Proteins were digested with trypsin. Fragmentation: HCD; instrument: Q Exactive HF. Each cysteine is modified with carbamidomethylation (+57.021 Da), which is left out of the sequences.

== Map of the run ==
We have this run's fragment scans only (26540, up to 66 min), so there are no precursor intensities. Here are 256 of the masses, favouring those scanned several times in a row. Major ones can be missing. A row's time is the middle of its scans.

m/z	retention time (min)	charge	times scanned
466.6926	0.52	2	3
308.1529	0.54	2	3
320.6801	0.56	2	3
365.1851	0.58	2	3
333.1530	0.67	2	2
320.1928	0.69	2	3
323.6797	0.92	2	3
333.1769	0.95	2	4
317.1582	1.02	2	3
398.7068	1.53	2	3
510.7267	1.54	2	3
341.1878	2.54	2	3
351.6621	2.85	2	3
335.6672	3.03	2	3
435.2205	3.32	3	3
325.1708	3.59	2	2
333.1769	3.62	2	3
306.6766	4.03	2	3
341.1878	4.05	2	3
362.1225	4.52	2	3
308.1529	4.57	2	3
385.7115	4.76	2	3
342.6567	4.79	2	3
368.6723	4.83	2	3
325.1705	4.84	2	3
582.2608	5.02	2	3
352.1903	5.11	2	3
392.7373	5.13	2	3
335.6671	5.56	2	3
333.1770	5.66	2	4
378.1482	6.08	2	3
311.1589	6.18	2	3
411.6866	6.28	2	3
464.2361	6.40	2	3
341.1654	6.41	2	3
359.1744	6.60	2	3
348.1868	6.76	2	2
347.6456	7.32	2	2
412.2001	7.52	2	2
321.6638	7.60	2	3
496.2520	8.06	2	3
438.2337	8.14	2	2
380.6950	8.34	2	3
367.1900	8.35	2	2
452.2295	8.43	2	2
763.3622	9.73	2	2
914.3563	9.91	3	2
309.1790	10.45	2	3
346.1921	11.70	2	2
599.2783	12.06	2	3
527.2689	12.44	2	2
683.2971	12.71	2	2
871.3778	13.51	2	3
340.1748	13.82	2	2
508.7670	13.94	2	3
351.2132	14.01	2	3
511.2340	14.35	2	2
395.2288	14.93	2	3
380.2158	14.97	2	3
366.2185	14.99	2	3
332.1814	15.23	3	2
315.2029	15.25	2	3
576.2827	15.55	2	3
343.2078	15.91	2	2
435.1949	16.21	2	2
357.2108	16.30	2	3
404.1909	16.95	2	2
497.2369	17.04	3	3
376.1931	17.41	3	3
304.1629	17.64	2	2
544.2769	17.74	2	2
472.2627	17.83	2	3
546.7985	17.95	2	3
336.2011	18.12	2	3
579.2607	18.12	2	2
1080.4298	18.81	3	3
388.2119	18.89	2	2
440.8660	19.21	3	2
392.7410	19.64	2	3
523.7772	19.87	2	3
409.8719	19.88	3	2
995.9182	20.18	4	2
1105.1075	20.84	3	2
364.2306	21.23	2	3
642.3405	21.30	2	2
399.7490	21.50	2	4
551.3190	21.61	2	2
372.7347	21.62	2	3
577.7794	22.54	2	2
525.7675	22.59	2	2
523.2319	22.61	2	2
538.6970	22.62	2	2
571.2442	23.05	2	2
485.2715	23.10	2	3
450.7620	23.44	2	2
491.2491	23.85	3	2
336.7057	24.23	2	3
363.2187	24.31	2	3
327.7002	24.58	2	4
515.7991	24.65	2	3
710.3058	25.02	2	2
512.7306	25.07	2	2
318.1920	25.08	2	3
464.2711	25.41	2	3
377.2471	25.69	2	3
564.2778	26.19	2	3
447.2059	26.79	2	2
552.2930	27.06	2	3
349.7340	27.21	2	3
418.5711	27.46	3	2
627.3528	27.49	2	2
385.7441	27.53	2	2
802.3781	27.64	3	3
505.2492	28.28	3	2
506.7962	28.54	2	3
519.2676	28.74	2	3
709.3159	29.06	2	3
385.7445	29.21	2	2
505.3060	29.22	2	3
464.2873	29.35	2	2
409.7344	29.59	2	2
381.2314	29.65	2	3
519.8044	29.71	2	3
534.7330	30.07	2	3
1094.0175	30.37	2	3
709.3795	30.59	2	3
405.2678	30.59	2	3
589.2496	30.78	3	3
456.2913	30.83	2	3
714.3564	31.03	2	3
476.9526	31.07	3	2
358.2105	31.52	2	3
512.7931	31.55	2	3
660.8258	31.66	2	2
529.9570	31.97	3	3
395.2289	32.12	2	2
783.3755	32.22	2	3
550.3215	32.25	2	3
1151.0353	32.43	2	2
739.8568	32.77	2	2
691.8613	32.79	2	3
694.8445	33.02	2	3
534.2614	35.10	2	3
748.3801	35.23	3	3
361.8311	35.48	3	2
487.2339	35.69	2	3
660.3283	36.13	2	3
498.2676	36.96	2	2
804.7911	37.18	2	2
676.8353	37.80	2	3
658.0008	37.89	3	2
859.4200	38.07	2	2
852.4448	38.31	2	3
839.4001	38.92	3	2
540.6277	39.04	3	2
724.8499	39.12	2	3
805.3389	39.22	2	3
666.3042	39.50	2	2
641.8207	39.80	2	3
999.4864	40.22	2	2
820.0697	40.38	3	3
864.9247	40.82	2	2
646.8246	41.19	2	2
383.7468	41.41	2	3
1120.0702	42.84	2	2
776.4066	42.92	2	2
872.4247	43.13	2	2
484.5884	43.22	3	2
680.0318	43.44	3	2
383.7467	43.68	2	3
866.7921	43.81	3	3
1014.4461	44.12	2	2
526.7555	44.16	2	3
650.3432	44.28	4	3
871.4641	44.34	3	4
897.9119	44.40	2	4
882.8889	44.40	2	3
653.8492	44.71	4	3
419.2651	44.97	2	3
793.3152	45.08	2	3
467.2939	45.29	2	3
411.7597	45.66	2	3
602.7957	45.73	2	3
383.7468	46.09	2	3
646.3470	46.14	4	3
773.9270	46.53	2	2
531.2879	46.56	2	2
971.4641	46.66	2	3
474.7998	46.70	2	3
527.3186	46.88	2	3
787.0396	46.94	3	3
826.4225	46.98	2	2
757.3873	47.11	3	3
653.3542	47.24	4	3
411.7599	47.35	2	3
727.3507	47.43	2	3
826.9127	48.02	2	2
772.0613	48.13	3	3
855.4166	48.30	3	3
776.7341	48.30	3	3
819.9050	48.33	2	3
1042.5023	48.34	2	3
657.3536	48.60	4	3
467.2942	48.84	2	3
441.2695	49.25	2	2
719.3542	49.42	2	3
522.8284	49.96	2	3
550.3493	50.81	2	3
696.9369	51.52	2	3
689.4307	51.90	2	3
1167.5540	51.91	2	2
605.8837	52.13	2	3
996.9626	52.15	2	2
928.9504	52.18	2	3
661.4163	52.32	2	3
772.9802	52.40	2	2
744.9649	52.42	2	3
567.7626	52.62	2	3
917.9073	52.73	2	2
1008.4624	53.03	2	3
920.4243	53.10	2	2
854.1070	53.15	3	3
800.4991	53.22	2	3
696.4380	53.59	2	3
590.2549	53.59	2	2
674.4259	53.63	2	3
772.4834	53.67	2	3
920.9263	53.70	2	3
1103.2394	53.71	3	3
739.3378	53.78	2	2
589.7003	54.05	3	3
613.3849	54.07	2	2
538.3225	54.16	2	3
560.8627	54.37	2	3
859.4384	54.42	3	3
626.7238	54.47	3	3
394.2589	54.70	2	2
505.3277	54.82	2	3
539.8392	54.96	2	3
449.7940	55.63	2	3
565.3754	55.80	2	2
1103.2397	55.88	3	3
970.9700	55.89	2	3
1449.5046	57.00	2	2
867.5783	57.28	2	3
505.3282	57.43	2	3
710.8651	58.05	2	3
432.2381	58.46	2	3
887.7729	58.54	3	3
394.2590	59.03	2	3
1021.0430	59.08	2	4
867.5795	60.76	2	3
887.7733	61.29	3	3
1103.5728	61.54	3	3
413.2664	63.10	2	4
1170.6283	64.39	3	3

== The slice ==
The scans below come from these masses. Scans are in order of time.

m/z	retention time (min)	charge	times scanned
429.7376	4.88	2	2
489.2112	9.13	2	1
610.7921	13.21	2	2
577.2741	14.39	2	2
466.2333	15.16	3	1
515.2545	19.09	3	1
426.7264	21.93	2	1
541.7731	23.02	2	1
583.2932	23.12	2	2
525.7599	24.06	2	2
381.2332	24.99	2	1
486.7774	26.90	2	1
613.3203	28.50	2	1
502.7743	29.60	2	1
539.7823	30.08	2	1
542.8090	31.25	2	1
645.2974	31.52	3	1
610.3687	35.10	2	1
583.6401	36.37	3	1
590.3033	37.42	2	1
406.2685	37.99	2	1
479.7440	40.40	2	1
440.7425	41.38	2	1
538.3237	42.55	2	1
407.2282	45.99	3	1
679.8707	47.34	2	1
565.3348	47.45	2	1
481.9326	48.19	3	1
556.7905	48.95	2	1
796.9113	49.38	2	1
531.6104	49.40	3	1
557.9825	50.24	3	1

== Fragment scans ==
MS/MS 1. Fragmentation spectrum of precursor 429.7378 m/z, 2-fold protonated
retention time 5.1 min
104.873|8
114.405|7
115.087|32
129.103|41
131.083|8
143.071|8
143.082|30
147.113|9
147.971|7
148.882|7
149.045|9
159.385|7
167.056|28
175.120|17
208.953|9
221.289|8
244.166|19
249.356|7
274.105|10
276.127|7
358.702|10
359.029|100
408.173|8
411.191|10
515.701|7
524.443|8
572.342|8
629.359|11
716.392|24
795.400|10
Marked peaks: 129.103 = y1-H2O, 115.087 = a2, 143.082 = b2, 716.392 = y7, 244.166 = y2, 629.359 = y6, 274.105 = internal SGE, 358.702 = y7²⁺, 147.113 = y1, 572.342 = y5
Ranking: {"AASGEAKPK": 0.90}

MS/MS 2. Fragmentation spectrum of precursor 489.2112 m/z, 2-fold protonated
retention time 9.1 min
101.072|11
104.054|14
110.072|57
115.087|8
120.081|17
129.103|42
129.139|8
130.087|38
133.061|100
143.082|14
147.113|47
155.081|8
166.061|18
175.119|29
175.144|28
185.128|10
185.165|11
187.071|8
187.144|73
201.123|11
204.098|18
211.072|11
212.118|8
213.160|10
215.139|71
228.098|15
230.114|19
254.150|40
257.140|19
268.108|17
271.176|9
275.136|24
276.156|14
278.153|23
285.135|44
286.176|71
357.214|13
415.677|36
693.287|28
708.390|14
Marked peaks: 110.072 = imm(H), 147.113 = y1, 285.135 = b2, 129.103 = y1-H2O, 130.087 = y1-NH3, 415.677 = y7²⁺, 693.287 = y6, 278.153 = y2, 257.140 = a2, 120.081 = imm(F), 104.054 = imm(M)
Ranking: {"FHNGDEMK": 0.99}

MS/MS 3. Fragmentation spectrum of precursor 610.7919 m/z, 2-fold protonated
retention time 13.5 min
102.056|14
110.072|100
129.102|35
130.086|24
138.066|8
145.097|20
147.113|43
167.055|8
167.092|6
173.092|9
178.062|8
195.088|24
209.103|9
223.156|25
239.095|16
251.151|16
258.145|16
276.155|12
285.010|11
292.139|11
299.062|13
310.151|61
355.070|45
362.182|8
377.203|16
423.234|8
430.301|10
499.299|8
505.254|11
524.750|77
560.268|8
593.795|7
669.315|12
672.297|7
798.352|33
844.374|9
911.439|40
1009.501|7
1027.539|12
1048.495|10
Marked peaks: 110.072 = imm(H), 524.750 = y8²⁺, 310.151 = b3, 147.113 = y1, 911.439 = y7, 129.102 = y1-H2O, 798.352 = y6, 223.156 = internal HI-CO, 130.086 = y1-NH3, 145.097 = a2, 258.145 = y2-H2O, 377.203 = y3, 251.151 = internal HI, 102.056 = imm(E), 669.315 = y5, 276.155 = y2, 292.139 = b3-H2O, 1048.495 = y8, 209.103 = internal AH, 173.092 = b2, 560.268 = y9²⁺, 423.234 = b4
Ranking: {"TAHIEYETEK": 0.99}

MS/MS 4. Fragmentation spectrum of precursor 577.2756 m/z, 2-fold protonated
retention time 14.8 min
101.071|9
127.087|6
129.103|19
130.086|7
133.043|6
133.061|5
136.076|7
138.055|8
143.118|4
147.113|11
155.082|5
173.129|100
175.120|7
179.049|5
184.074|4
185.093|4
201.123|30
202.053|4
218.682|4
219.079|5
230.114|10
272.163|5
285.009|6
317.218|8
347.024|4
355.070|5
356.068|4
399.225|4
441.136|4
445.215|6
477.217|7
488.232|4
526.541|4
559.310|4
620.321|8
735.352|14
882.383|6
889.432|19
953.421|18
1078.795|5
Marked peaks: 173.129 = a2, 201.123 = b2, 889.432 = y9-CH4SO, 129.103 = y1-H2O, 953.421 = y9, 735.352 = y7, 147.113 = y1, 317.218 = y3, 620.321 = y6, 477.217 = y9²⁺, 130.086 = y1-NH3, 445.215 = y9-CH4SO²⁺, 882.383 = y8, 219.079 = internal AM(+15.99), 272.163 = b3
Ranking: {"TVAM(+15.99)DSTDGLK": 0.99}

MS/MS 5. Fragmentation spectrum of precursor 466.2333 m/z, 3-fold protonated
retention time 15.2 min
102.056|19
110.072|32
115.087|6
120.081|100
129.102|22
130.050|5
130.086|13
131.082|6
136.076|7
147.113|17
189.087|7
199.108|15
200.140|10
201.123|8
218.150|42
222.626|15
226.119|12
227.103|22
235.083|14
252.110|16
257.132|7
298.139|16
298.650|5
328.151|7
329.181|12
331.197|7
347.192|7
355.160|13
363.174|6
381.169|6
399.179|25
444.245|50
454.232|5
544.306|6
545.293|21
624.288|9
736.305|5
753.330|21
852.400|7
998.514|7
Marked peaks: 120.081 = imm(F), 444.245 = y4, 218.150 = y2, 110.072 = imm(H), 399.179 = b3, 227.103 = internal PE, 129.102 = y1-H2O, 753.330 = b6, 545.293 = y5, 102.056 = imm(E), 147.113 = y1, 252.110 = internal NH, 298.139 = internal PEA, 199.108 = internal TP, 222.626 = y4²⁺, 355.160 = internal PQE, 130.086 = y1-NH3, 226.119 = internal PQ, 329.181 = y3-H2O, 200.140 = y2-H2O, 624.288 = b5, 201.123 = y2-NH3, 998.514 = y9, 852.400 = b7, 347.192 = y3, 328.151 = internal TPE, 381.169 = b3-H2O, 736.305 = b6-NH3, 454.232 = internal PQEV
Ranking: {"FNHPQEVTPEAK": 0.99}

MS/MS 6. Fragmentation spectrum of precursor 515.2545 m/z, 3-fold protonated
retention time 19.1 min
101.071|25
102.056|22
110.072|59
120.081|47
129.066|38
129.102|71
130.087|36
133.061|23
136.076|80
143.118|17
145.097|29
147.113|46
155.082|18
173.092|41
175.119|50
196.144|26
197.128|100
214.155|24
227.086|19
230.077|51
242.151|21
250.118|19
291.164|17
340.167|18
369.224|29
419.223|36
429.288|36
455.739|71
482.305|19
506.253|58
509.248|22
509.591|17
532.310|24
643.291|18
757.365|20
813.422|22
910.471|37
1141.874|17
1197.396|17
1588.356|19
Marked peaks: 136.076 = imm(Y), 129.102 = y1-H2O, 455.739 = y10²⁺, 110.072 = imm(H), 230.077 = internal DN, 147.113 = y1, 173.092 = y4-NH3²⁺, 129.066 = internal GA, 910.471 = y10, 419.223 = y5, 130.087 = y1-NH3, 101.071 = a1, 532.310 = y6, 214.155 = a2, 509.248 = prec-H2O³⁺, 813.422 = y9, 242.151 = b2, 643.291 = y13-NH3²⁺, 155.082 = internal PG, 291.164 = y3
Ranking: {"QIDNYPGSHIGASGK": 0.99}

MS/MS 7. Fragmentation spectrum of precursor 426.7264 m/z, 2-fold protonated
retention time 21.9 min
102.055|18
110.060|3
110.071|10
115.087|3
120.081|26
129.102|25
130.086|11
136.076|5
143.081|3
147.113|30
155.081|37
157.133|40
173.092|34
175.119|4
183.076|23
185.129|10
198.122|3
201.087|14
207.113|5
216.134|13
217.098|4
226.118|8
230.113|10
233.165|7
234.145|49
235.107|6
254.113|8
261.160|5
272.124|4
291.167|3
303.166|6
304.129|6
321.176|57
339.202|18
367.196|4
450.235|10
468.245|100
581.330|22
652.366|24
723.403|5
Marked peaks: 468.245 = y4, 321.176 = y3, 234.145 = y2, 157.133 = internal AI-CO, 173.092 = a2, 147.113 = y1, 120.081 = imm(F), 129.102 = y1-H2O, 652.366 = y6, 183.076 = b2-H2O, 581.330 = y5, 102.055 = a1, 201.087 = b2, 216.134 = y2-H2O, 130.086 = y1-NH3, 185.129 = internal AI, 450.235 = y4-H2O, 254.113 = b3-H2O, 233.165 = internal IF-CO, 235.107 = internal FS, 303.166 = y3-H2O, 723.403 = y7, 207.113 = internal FS-CO, 261.160 = internal IF, 367.196 = b4-H2O, 217.098 = internal FS-H2O, 272.124 = b3, 291.167 = y5²⁺, 143.081 = internal AA, 115.087 = internal AA-CO
Ranking: {"EAAIFSSK": 0.99}

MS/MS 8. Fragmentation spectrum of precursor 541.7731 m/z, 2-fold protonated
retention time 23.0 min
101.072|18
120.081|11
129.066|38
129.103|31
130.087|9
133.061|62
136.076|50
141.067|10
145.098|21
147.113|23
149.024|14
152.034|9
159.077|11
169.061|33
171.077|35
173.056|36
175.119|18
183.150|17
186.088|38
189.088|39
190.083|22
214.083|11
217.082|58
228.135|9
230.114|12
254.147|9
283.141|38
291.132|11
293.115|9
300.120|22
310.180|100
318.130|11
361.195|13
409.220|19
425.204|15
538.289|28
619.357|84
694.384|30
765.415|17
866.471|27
Marked peaks: 310.180 = y2, 217.082 = b2, 136.076 = imm(Y), 189.088 = a2, 129.066 = internal AG, 129.103 = y1-H2O, 694.384 = y6, 538.289 = y4, 866.471 = y8, 147.113 = y1, 300.120 = b3-H2O, 101.072 = internal AG-CO, 765.415 = y7, 425.204 = y3, 230.114 = internal TAG, 318.130 = b3, 228.135 = internal AGV, 130.087 = y1-NH3
Ranking: {"TDTAGVIDYK": 0.99}

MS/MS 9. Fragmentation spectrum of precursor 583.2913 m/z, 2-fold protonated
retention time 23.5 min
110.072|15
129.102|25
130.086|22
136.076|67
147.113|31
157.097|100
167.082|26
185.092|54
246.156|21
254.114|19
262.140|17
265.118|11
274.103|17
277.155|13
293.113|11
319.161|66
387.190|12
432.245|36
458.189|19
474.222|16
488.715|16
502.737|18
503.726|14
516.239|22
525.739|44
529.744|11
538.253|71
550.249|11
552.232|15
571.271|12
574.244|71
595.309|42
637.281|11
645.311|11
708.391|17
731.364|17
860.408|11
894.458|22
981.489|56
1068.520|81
Marked peaks: 157.097 = a2, 1068.520 = y10, 136.076 = imm(Y), 319.161 = y3, 981.489 = y9, 185.092 = b2, 595.309 = y5, 432.245 = y4, 147.113 = y1, 167.082 = b2-H2O, 129.102 = y1-H2O, 894.458 = y8, 130.086 = y1-NH3, 254.114 = b3-H2O, 458.189 = b5, 708.391 = y6, 274.103 = internal SGE, 262.140 = y2, 277.155 = internal IY, 387.190 = internal SGEI, 571.271 = b6
Ranking: {"PSSGEIYIGDK": 0.99}

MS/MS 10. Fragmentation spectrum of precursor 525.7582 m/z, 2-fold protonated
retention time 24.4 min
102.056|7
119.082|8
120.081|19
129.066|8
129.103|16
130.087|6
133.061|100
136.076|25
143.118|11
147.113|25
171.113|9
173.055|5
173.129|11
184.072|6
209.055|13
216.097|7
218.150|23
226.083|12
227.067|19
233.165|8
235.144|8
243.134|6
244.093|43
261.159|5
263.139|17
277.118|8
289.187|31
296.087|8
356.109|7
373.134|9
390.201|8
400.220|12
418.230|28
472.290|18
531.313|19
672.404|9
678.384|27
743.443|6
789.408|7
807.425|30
Marked peaks: 244.093 = b2, 289.187 = y3, 807.425 = y7, 418.230 = y4, 678.384 = y6, 147.113 = y1, 218.150 = y2, 531.313 = y5, 227.067 = b2-NH3, 120.081 = imm(F), 129.103 = y1-H2O, 400.220 = y4-H2O, 226.083 = b2-H2O, 373.134 = b3, 277.118 = internal EF, 233.165 = internal FI-CO, 390.201 = internal EFI, 216.097 = a2, 356.109 = b3-NH3, 102.056 = imm(E), 789.408 = y7-H2O, 130.087 = y1-NH3, 243.134 = internal IE, 261.159 = internal FI
Ranking: {"DQEFIEAAK": 0.99}

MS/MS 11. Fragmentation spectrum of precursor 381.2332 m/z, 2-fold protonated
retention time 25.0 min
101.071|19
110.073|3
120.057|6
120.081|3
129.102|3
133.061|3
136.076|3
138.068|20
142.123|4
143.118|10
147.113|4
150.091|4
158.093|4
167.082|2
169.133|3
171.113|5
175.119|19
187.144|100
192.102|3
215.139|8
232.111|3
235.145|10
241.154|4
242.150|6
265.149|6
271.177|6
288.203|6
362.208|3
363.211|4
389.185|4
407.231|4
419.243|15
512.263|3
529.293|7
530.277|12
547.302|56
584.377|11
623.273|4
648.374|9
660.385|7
Marked peaks: 584.377 = y6-CH4SO, 143.118 = a2, 648.374 = y6, 242.150 = b3, 171.113 = b2, 407.231 = y3, 147.113 = y1, 129.102 = y1-H2O
Ranking: {"LGAIM(+15.99)IK": 0.90}

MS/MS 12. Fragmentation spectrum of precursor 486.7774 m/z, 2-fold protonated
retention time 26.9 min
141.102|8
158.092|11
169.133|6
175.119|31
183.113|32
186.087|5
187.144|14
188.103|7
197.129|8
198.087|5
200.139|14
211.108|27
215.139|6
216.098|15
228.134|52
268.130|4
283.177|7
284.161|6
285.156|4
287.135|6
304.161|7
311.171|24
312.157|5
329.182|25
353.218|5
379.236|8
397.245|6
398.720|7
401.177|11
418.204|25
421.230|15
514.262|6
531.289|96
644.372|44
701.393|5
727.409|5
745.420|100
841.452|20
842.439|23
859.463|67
Marked peaks: 745.420 = y6, 531.289 = y4, 859.463 = y7, 228.134 = b2, 644.372 = y5, 175.119 = y1, 211.108 = b2-NH3, 329.182 = b3, 418.204 = y3, 311.171 = b3-H2O, 842.439 = y7-NH3, 841.452 = y7-H2O, 421.230 = y7-H2O²⁺, 216.098 = internal NT, 187.144 = internal TI-CO, 200.139 = a2, 401.177 = y3-NH3, 158.092 = y1-NH3, 197.129 = internal TI-H2O, 304.161 = y2, 188.103 = internal NT-CO, 514.262 = y4-NH3, 215.139 = internal TI, 287.135 = y2-NH3, 198.087 = internal NT-H2O, 727.409 = y6-H2O, 312.157 = b3-NH3
Ranking: {"INTILNER": 0.99}

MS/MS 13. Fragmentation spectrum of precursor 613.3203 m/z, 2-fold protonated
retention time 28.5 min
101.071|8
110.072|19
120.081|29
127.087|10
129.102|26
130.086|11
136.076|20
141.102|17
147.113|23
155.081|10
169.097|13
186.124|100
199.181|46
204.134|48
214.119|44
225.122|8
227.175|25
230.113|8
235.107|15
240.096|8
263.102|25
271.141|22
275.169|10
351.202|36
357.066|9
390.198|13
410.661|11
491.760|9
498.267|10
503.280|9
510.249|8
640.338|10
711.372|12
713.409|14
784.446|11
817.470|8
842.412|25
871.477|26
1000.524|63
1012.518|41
Marked peaks: 186.124 = a2, 204.134 = y2, 214.119 = b2, 1012.518 = y10, 129.102 = y1-H2O, 842.412 = y8, 147.113 = y1, 271.141 = b3, 110.072 = imm(H), 390.198 = y4, 711.372 = y7, 130.086 = y1-NH3, 275.169 = y3, 640.338 = y6, 503.280 = y5
Ranking: {"NVGIMAHIDAGK": 0.99}

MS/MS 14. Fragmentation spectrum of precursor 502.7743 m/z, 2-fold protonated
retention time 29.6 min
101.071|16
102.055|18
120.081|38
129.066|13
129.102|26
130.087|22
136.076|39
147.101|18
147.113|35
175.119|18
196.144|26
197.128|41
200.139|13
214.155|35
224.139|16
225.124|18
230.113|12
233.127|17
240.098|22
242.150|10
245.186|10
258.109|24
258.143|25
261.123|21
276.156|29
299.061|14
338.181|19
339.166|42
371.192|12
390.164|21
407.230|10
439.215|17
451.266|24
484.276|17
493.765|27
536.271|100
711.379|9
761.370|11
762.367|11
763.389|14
Marked peaks: 536.271 = y4, 339.166 = b3-NH3, 136.076 = imm(Y), 214.155 = a2, 147.113 = y1, 276.156 = y2, 493.765 = prec-H2O²⁺, 129.102 = y1-H2O, 258.143 = y2-H2O, 451.266 = b4-H2O, 130.087 = y1-NH3, 390.164 = internal PYE, 261.123 = internal PY, 338.181 = b3-H2O, 225.124 = b2-NH3, 102.055 = imm(E), 439.215 = y3, 233.127 = internal PY-CO, 101.071 = a1, 224.139 = b2-H2O, 242.150 = b2, 711.379 = b6-H2O
Ranking: {"QLNIPYEK": 0.99}

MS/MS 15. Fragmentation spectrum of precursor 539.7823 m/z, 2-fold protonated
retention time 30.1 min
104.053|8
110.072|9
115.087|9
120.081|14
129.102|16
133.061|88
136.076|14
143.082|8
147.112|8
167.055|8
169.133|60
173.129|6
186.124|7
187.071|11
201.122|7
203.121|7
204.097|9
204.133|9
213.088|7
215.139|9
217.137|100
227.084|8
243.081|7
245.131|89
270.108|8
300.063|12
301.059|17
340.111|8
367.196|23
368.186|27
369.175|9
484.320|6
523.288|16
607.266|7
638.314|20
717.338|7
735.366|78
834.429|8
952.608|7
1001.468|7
Marked peaks: 217.137 = a2, 245.131 = b2, 735.366 = y7, 368.186 = y7²⁺, 367.196 = y3, 638.314 = y6, 523.288 = y5, 129.102 = y1-H2O, 136.076 = imm(Y), 369.175 = internal VPN(+0.98)G, 204.133 = y2, 104.053 = imm(M), 270.108 = internal PN(+0.98)G, 147.112 = y1, 834.429 = y8, 186.124 = y2-H2O, 213.088 = internal PN(+0.98)
Ranking: {"IMVPN(+0.98)GVYGK": 0.99}

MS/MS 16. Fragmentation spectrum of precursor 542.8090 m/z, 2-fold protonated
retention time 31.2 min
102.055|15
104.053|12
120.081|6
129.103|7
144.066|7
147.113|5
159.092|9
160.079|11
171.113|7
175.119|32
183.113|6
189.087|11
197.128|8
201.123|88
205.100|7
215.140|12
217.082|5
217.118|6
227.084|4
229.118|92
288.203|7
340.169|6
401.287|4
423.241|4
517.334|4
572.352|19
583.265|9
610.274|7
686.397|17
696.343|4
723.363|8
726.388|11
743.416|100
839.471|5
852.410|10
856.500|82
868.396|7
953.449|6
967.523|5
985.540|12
Marked peaks: 743.416 = y7, 229.118 = b2, 201.123 = a2, 856.500 = y8, 175.119 = y1, 572.352 = y5, 686.397 = y6, 102.055 = imm(E), 985.540 = y9, 726.388 = y7-NH3, 288.203 = y2, 171.113 = internal IG, 839.471 = y8-NH3, 401.287 = y3
Ranking: {"VEIGNGNILR": 0.99}

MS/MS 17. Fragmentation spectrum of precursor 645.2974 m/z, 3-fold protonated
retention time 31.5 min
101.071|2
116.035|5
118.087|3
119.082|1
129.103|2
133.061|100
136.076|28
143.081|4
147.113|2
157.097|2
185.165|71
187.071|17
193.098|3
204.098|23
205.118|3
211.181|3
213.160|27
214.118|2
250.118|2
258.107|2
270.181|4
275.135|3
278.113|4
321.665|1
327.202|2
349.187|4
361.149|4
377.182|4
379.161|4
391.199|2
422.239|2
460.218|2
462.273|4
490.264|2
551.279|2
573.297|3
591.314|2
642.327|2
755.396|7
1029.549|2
Marked peaks: nothing assigned
Ranking: no reliable match

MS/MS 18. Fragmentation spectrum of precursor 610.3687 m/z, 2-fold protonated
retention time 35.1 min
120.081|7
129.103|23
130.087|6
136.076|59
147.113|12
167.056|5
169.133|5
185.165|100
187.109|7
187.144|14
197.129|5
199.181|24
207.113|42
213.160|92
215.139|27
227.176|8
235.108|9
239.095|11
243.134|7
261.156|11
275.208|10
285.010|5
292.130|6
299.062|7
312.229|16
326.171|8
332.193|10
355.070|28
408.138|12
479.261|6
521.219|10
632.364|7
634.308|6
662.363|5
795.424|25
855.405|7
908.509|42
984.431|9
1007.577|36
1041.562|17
Marked peaks: 185.165 = a2, 213.160 = b2, 136.076 = imm(Y), 908.509 = y7, 1007.577 = y8, 215.139 = internal EI-CO, 795.424 = y6, 129.103 = y1-H2O, 312.229 = b3, 147.113 = y1, 408.138 = internal YDE, 275.208 = y2, 632.364 = y5, 243.134 = internal EI, 130.087 = y1-NH3
Ranking: {"VLVLYDEIKK": 0.50, "VLVLYDELKK": 0.50}
The I/L forms fit the peaks equally well.

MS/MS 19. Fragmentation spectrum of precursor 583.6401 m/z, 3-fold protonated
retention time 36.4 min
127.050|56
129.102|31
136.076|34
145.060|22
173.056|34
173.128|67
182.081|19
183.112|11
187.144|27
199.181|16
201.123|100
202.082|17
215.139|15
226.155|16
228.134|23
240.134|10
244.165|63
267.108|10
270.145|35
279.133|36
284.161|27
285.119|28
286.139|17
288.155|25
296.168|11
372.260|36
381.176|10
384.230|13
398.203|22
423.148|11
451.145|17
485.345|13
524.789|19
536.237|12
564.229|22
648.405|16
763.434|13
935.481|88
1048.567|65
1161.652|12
Marked peaks: 935.481 = y8, 1048.567 = y9, 244.165 = y2, 372.260 = y3, 173.056 = b2, 136.076 = imm(Y), 129.102 = y1-H2O, 145.060 = a2, 524.789 = y9²⁺, 451.145 = internal GDDY, 286.139 = b3, 226.155 = y2-H2O, 648.405 = y5, 763.434 = y6, 485.345 = y4, 1161.652 = y10
Ranking: {"GDLNSTIIGDDYIKPK": 0.99}

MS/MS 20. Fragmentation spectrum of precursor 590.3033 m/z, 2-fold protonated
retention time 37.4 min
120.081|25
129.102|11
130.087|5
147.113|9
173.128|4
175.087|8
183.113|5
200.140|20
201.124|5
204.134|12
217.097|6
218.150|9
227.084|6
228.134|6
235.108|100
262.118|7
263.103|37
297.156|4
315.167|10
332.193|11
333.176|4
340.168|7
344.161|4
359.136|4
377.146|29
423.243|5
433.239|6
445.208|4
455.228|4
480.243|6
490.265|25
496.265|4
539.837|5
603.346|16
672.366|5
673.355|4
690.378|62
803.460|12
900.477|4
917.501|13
Marked peaks: 235.108 = a2, 690.378 = y7, 263.103 = b2, 377.146 = b3, 120.081 = imm(F), 490.265 = y5, 200.140 = y2-H2O, 603.346 = y6, 917.501 = y9, 803.460 = y8, 129.102 = y1-H2O, 332.193 = y3, 315.167 = y3-NH3, 218.150 = y2, 147.113 = y1, 262.118 = internal FN, 433.239 = y4, 228.134 = internal NI, 201.124 = y2-NH3, 130.087 = y1-NH3, 672.366 = y7-H2O, 359.136 = b3-H2O, 900.477 = y9-NH3, 673.355 = y7-NH3
Ranking: {"DFNISLGTNAK": 0.99}

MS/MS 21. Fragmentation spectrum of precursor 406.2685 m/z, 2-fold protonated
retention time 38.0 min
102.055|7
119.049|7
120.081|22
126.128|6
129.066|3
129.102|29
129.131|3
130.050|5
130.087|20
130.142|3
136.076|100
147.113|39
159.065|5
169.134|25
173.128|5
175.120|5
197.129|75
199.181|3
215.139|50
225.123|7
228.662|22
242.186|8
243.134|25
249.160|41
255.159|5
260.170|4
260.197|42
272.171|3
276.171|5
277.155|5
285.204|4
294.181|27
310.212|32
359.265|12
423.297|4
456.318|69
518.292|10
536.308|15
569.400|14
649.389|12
Marked peaks: 456.318 = y4, 215.139 = a2, 260.197 = y2, 147.113 = y1, 310.212 = internal LPV, 129.102 = y1-H2O, 243.134 = b2, 228.662 = y4²⁺, 130.087 = y1-NH3, 569.400 = y5, 359.265 = y3, 242.186 = y2-H2O, 225.123 = b2-H2O, 102.055 = a1, 285.204 = y5²⁺, 423.297 = internal LLPV
Ranking: {"ELLPVIK": 0.90}

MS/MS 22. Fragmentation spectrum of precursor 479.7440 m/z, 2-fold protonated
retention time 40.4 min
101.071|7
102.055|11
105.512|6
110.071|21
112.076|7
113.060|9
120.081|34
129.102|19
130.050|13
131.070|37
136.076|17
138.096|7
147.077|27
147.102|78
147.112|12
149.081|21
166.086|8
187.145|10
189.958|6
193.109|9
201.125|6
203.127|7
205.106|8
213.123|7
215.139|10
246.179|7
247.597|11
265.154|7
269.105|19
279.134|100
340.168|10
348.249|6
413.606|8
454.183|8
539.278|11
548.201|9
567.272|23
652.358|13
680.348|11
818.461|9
Marked peaks: 279.134 = y2, 567.272 = b5, 110.071 = imm(H), 269.105 = b2, 136.076 = imm(Y), 652.358 = a6, 680.348 = b6, 454.183 = b4, 101.071 = imm(Q)
Ranking: {"HMQGLLPY": 0.95}

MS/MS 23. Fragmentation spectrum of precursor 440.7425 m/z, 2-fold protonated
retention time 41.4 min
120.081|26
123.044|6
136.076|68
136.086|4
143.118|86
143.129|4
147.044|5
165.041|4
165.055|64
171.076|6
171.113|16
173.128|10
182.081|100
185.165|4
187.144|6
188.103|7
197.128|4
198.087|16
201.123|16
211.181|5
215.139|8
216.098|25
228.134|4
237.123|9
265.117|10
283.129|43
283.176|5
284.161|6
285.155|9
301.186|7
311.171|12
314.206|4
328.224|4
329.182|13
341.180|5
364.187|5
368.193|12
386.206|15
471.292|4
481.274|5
Marked peaks: 182.081 = y1, 143.118 = a2, 136.076 = imm(Y), 283.129 = y2, 216.098 = internal NT, 171.113 = b2, 198.087 = internal NT-H2O, 201.123 = internal VT, 386.206 = b4, 329.182 = internal INT, 311.171 = internal INT-H2O, 368.193 = b4-H2O, 265.117 = y2-H2O, 173.128 = internal VT-CO, 285.155 = b3, 215.139 = internal TL, 188.103 = internal NT-CO, 187.144 = internal TL-CO, 481.274 = b5-H2O, 364.187 = y3-H2O, 228.134 = internal IN, 314.206 = internal TLV, 197.128 = internal TL-H2O
Ranking: {"GINTLVTY": 0.98}

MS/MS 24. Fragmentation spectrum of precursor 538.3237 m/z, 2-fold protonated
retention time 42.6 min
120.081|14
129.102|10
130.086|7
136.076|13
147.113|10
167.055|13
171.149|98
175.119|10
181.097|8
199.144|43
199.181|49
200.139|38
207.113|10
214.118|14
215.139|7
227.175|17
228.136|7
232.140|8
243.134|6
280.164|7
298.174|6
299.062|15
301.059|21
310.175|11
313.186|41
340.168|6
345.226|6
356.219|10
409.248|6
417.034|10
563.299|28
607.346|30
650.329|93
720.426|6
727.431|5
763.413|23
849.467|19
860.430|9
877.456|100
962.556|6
Marked peaks: 199.181 = a2, 607.346 = y5, 849.467 = y7, 227.175 = b2, 136.076 = imm(Y), 310.175 = y2, 129.102 = y1-H2O, 147.113 = y1, 356.219 = b3, 280.164 = internal PTV-H2O, 130.086 = y1-NH3, 720.426 = y6, 298.174 = internal PTV, 409.248 = y3, 962.556 = y8
Ranking: {"ILEIPTVYK": 0.99}
Apparently also in the isolation window: VVNISSMLGR (2+, m/z 538.30): 175.119 = y1, 199.144 = b2, 232.140 = y2, 313.186 = b3, 345.226 = y3, 563.299 = y5, 650.329 = y6, 763.413 = y7, 877.456 = y8

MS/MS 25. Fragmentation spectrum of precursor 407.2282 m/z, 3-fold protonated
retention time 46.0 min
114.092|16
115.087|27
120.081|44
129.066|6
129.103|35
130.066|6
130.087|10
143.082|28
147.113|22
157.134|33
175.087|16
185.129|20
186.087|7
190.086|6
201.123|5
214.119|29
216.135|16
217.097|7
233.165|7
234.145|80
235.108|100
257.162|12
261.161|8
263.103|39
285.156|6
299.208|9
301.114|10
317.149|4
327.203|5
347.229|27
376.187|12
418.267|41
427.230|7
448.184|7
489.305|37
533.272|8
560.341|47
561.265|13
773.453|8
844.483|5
Marked peaks: 235.108 = a2, 234.145 = y2, 560.341 = y6, 120.081 = imm(F), 418.267 = y4, 263.103 = b2, 489.305 = y5, 129.103 = y1-H2O, 157.134 = internal LA-CO, 214.119 = internal GGV, 143.082 = internal AA, 347.229 = y3, 115.087 = internal AA-CO, 147.113 = y1, 185.129 = internal LA, 216.135 = y2-H2O, 561.265 = b6, 376.187 = b3, 130.087 = y1-NH3, 533.272 = a6, 261.161 = internal FL, 773.453 = y9, 186.087 = internal AGG, 233.165 = internal FL-CO, 129.066 = internal AG, 285.156 = internal AGGV, 844.483 = y10, 201.123 = y4-NH3²⁺, 327.203 = internal AAAI
Ranking: {"DFLAGGVAAAISK": 0.99}

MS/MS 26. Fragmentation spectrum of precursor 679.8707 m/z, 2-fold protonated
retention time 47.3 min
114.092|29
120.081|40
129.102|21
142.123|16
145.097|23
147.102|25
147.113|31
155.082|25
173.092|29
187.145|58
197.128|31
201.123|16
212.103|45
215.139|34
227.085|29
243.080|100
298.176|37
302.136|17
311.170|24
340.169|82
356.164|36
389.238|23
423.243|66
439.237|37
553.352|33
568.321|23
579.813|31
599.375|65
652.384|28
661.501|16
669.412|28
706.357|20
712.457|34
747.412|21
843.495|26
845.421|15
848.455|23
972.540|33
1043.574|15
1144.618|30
Marked peaks: 298.176 = b3, 147.113 = y1, 579.813 = y11²⁺, 848.455 = y8, 129.102 = y1-H2O, 747.412 = y7, 201.123 = b2
Ranking: {"LSPNVTDIVAMAK": 0.80}
Apparently also in the isolation window: LTTAEMLPIIEK (2+, m/z 679.88): 215.139 = b2, 389.238 = y3, 599.375 = y5, 712.457 = y6, 843.495 = y7, 972.540 = y8, 1043.574 = y9

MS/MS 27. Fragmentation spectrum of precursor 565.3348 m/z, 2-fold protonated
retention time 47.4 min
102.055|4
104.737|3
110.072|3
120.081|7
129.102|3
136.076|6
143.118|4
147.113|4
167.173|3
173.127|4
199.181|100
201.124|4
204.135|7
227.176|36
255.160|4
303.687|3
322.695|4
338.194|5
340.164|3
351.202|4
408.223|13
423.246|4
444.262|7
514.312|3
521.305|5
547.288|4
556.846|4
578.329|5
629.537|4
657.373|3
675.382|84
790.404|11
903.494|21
Marked peaks: 199.181 = a2, 675.382 = y7, 227.176 = b2, 903.494 = y9, 408.223 = y4, 790.404 = y8, 120.081 = imm(F), 204.135 = y2, 338.194 = y7²⁺, 521.305 = y5, 578.329 = y6, 147.113 = y1, 351.202 = y3, 129.102 = y1-H2O
Ranking: {"IILDPGLGFGK": 0.99}

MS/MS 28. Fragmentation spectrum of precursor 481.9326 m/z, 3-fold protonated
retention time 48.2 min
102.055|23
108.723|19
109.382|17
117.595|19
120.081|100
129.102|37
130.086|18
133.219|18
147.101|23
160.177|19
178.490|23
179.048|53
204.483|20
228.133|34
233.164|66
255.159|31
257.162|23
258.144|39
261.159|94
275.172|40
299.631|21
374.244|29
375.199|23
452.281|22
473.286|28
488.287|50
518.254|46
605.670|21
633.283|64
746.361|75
Marked peaks: 120.081 = imm(F), 261.159 = b2, 746.361 = y6, 233.164 = a2, 633.283 = y5, 488.287 = b4, 518.254 = y4, 275.172 = y2, 258.144 = y2-NH3, 129.102 = y1-H2O, 228.133 = internal LN, 374.244 = b3, 257.162 = y2-H2O, 102.055 = imm(E), 130.086 = y1-NH3
Ranking: {"FILNPLIDNEQK": 0.99}

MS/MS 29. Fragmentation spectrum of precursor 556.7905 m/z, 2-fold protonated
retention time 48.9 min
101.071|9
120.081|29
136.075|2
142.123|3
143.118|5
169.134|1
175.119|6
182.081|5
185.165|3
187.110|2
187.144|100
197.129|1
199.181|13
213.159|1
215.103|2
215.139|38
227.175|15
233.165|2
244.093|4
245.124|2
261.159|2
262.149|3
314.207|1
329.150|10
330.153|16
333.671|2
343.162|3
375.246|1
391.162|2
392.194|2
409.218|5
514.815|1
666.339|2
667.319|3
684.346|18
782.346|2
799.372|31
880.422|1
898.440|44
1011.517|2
Marked peaks: 187.144 = a2, 898.440 = y7, 215.139 = b2, 799.372 = y6, 120.081 = imm(F), 684.346 = y5, 101.071 = imm(Q), 175.119 = y1, 409.218 = y3, 244.093 = internal DQ, 185.165 = internal LV-CO, 262.149 = y2, 667.319 = y5-NH3, 343.162 = internal VDQ, 391.162 = internal DQF, 392.194 = y3-NH3, 782.346 = y6-NH3, 666.339 = y5-H2O, 245.124 = y2-NH3, 215.103 = internal VD, 1011.517 = y8, 333.671 = y5-H2O²⁺, 880.422 = y7-H2O, 213.159 = internal LV, 314.207 = b3, 197.129 = b2-H2O
Ranking: {"TLVDQFFSR": 0.99}

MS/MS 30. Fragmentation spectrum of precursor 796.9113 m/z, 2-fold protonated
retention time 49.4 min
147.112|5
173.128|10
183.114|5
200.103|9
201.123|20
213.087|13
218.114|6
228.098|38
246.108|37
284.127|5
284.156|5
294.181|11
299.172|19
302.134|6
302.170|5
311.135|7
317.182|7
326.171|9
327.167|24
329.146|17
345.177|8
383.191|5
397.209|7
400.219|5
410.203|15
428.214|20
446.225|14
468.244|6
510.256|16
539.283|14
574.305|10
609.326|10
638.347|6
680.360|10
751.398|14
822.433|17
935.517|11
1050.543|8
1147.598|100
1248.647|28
Marked peaks: 1147.598 = y11, 228.098 = b3-H2O, 246.108 = b3, 1248.647 = y12, 327.167 = b4-H2O, 428.214 = b5-H2O, 201.123 = internal TV, 822.433 = y8, 510.256 = y4, 751.398 = y7, 446.225 = b5, 539.283 = internal PDIAAA, 213.087 = internal PD, 294.181 = y2, 935.517 = y9, 173.128 = internal TV-CO, 609.326 = y5, 680.360 = y6, 574.305 = y11²⁺, 326.171 = internal PDI, 345.177 = b4, 1050.543 = y10, 317.182 = a4, 397.209 = internal PDIA, 218.114 = a3, 468.244 = internal PDIAA, 302.170 = internal TVT, 183.114 = internal TV-H2O, 147.112 = y1
Ranking: {"SGTVTPDIAAAVSEFK": 0.99}

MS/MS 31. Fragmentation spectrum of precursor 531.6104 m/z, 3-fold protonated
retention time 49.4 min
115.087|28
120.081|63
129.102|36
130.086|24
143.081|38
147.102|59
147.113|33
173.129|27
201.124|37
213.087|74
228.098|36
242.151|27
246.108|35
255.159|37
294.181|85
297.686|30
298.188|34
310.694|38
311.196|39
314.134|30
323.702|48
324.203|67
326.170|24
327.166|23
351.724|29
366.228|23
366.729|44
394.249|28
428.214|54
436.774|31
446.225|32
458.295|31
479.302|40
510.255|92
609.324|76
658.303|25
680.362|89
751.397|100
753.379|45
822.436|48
Same neutral mass as scan 30, at another charge and at about the same time. Recurring here: that scan's b5, y1, y2, y4, y5, y6, y7 and y8.
Marked peaks: 751.397 = y7, 510.255 = y4, 680.362 = y6, 294.181 = y2, 609.324 = y5, 213.087 = internal PD, 120.081 = imm(F), 428.214 = b5-H2O, 822.436 = y8, 753.379 = b8-H2O, 143.081 = internal AA, 201.124 = internal TV, 228.098 = b3-H2O, 129.102 = y1-H2O, 246.108 = b3, 147.113 = y1, 446.225 = b5, 314.134 = internal TPD, 115.087 = internal AA-CO, 242.151 = internal AAV, 173.129 = internal TV-CO, 658.303 = b7, 130.086 = y1-NH3, 326.170 = internal PDI, 327.166 = b4-H2O
Ranking: {"SGTVTPDIAAAVSEFK": 0.99}

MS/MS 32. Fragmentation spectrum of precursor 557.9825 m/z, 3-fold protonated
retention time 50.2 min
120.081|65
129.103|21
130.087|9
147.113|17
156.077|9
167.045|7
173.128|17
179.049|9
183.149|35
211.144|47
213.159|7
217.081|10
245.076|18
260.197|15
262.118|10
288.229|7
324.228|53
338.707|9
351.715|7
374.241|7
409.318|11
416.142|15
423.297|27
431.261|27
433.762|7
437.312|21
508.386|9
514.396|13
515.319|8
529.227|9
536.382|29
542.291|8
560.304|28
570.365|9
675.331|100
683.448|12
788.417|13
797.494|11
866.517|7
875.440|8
Marked peaks: 675.331 = y6, 120.081 = imm(F), 324.228 = b3, 211.144 = b2, 183.149 = a2, 536.382 = b5, 560.304 = y5, 423.297 = internal PIIV, 431.261 = y4, 129.103 = y1-H2O, 437.312 = b4, 245.076 = internal DE, 147.113 = y1, 260.197 = y2, 416.142 = internal DEGN, 788.417 = y7, 683.448 = b6, 409.318 = a4, 797.494 = b7, 217.081 = internal DE-CO, 262.118 = internal FN, 508.386 = a5, 570.365 = internal PIIVF, 130.087 = y1-NH3, 875.440 = y8, 542.291 = y5-H2O, 213.159 = internal IV, 374.241 = y3, 866.517 = b8-H2O
Ranking: {"LPIIVFNSLDEGNLK": 0.99}

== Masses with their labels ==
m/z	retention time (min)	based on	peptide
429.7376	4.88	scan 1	AASGEAKPK
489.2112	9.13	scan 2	FHNGDEMK
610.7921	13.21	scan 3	TAHIEYETEK
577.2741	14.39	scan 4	TVAM(+15.99)DSTDGLK
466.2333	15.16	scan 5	FNHPQEVTPEAK
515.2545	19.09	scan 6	QIDNYPGSHIGASGK
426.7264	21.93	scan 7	EAAIFSSK
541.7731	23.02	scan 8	TDTAGVIDYK
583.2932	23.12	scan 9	PSSGEIYIGDK
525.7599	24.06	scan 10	DQEFIEAAK
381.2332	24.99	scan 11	LGAIM(+15.99)IK
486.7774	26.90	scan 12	INTILNER
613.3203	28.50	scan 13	NVGIMAHIDAGK
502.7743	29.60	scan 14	QLNIPYEK
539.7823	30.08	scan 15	IMVPN(+0.98)GVYGK
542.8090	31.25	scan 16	VEIGNGNILR
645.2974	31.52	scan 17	not assigned
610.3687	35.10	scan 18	VLVLYDEIKK (I or L uncertain)
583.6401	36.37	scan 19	GDLNSTIIGDDYIKPK
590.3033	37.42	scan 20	DFNISLGTNAK
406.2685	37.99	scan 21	ELLPVIK
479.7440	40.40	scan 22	HMQGLLPY
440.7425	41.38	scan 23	GINTLVTY
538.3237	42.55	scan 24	ILEIPTVYK
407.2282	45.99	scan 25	DFLAGGVAAAISK
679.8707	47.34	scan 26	LSPNVTDIVAMAK (uncertain)
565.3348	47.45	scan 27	IILDPGLGFGK
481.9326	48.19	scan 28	FILNPLIDNEQK
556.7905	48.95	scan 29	TLVDQFFSR
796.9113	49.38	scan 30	SGTVTPDIAAAVSEFK
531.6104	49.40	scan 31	SGTVTPDIAAAVSEFK
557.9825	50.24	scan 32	LPIIVFNSLDEGNLK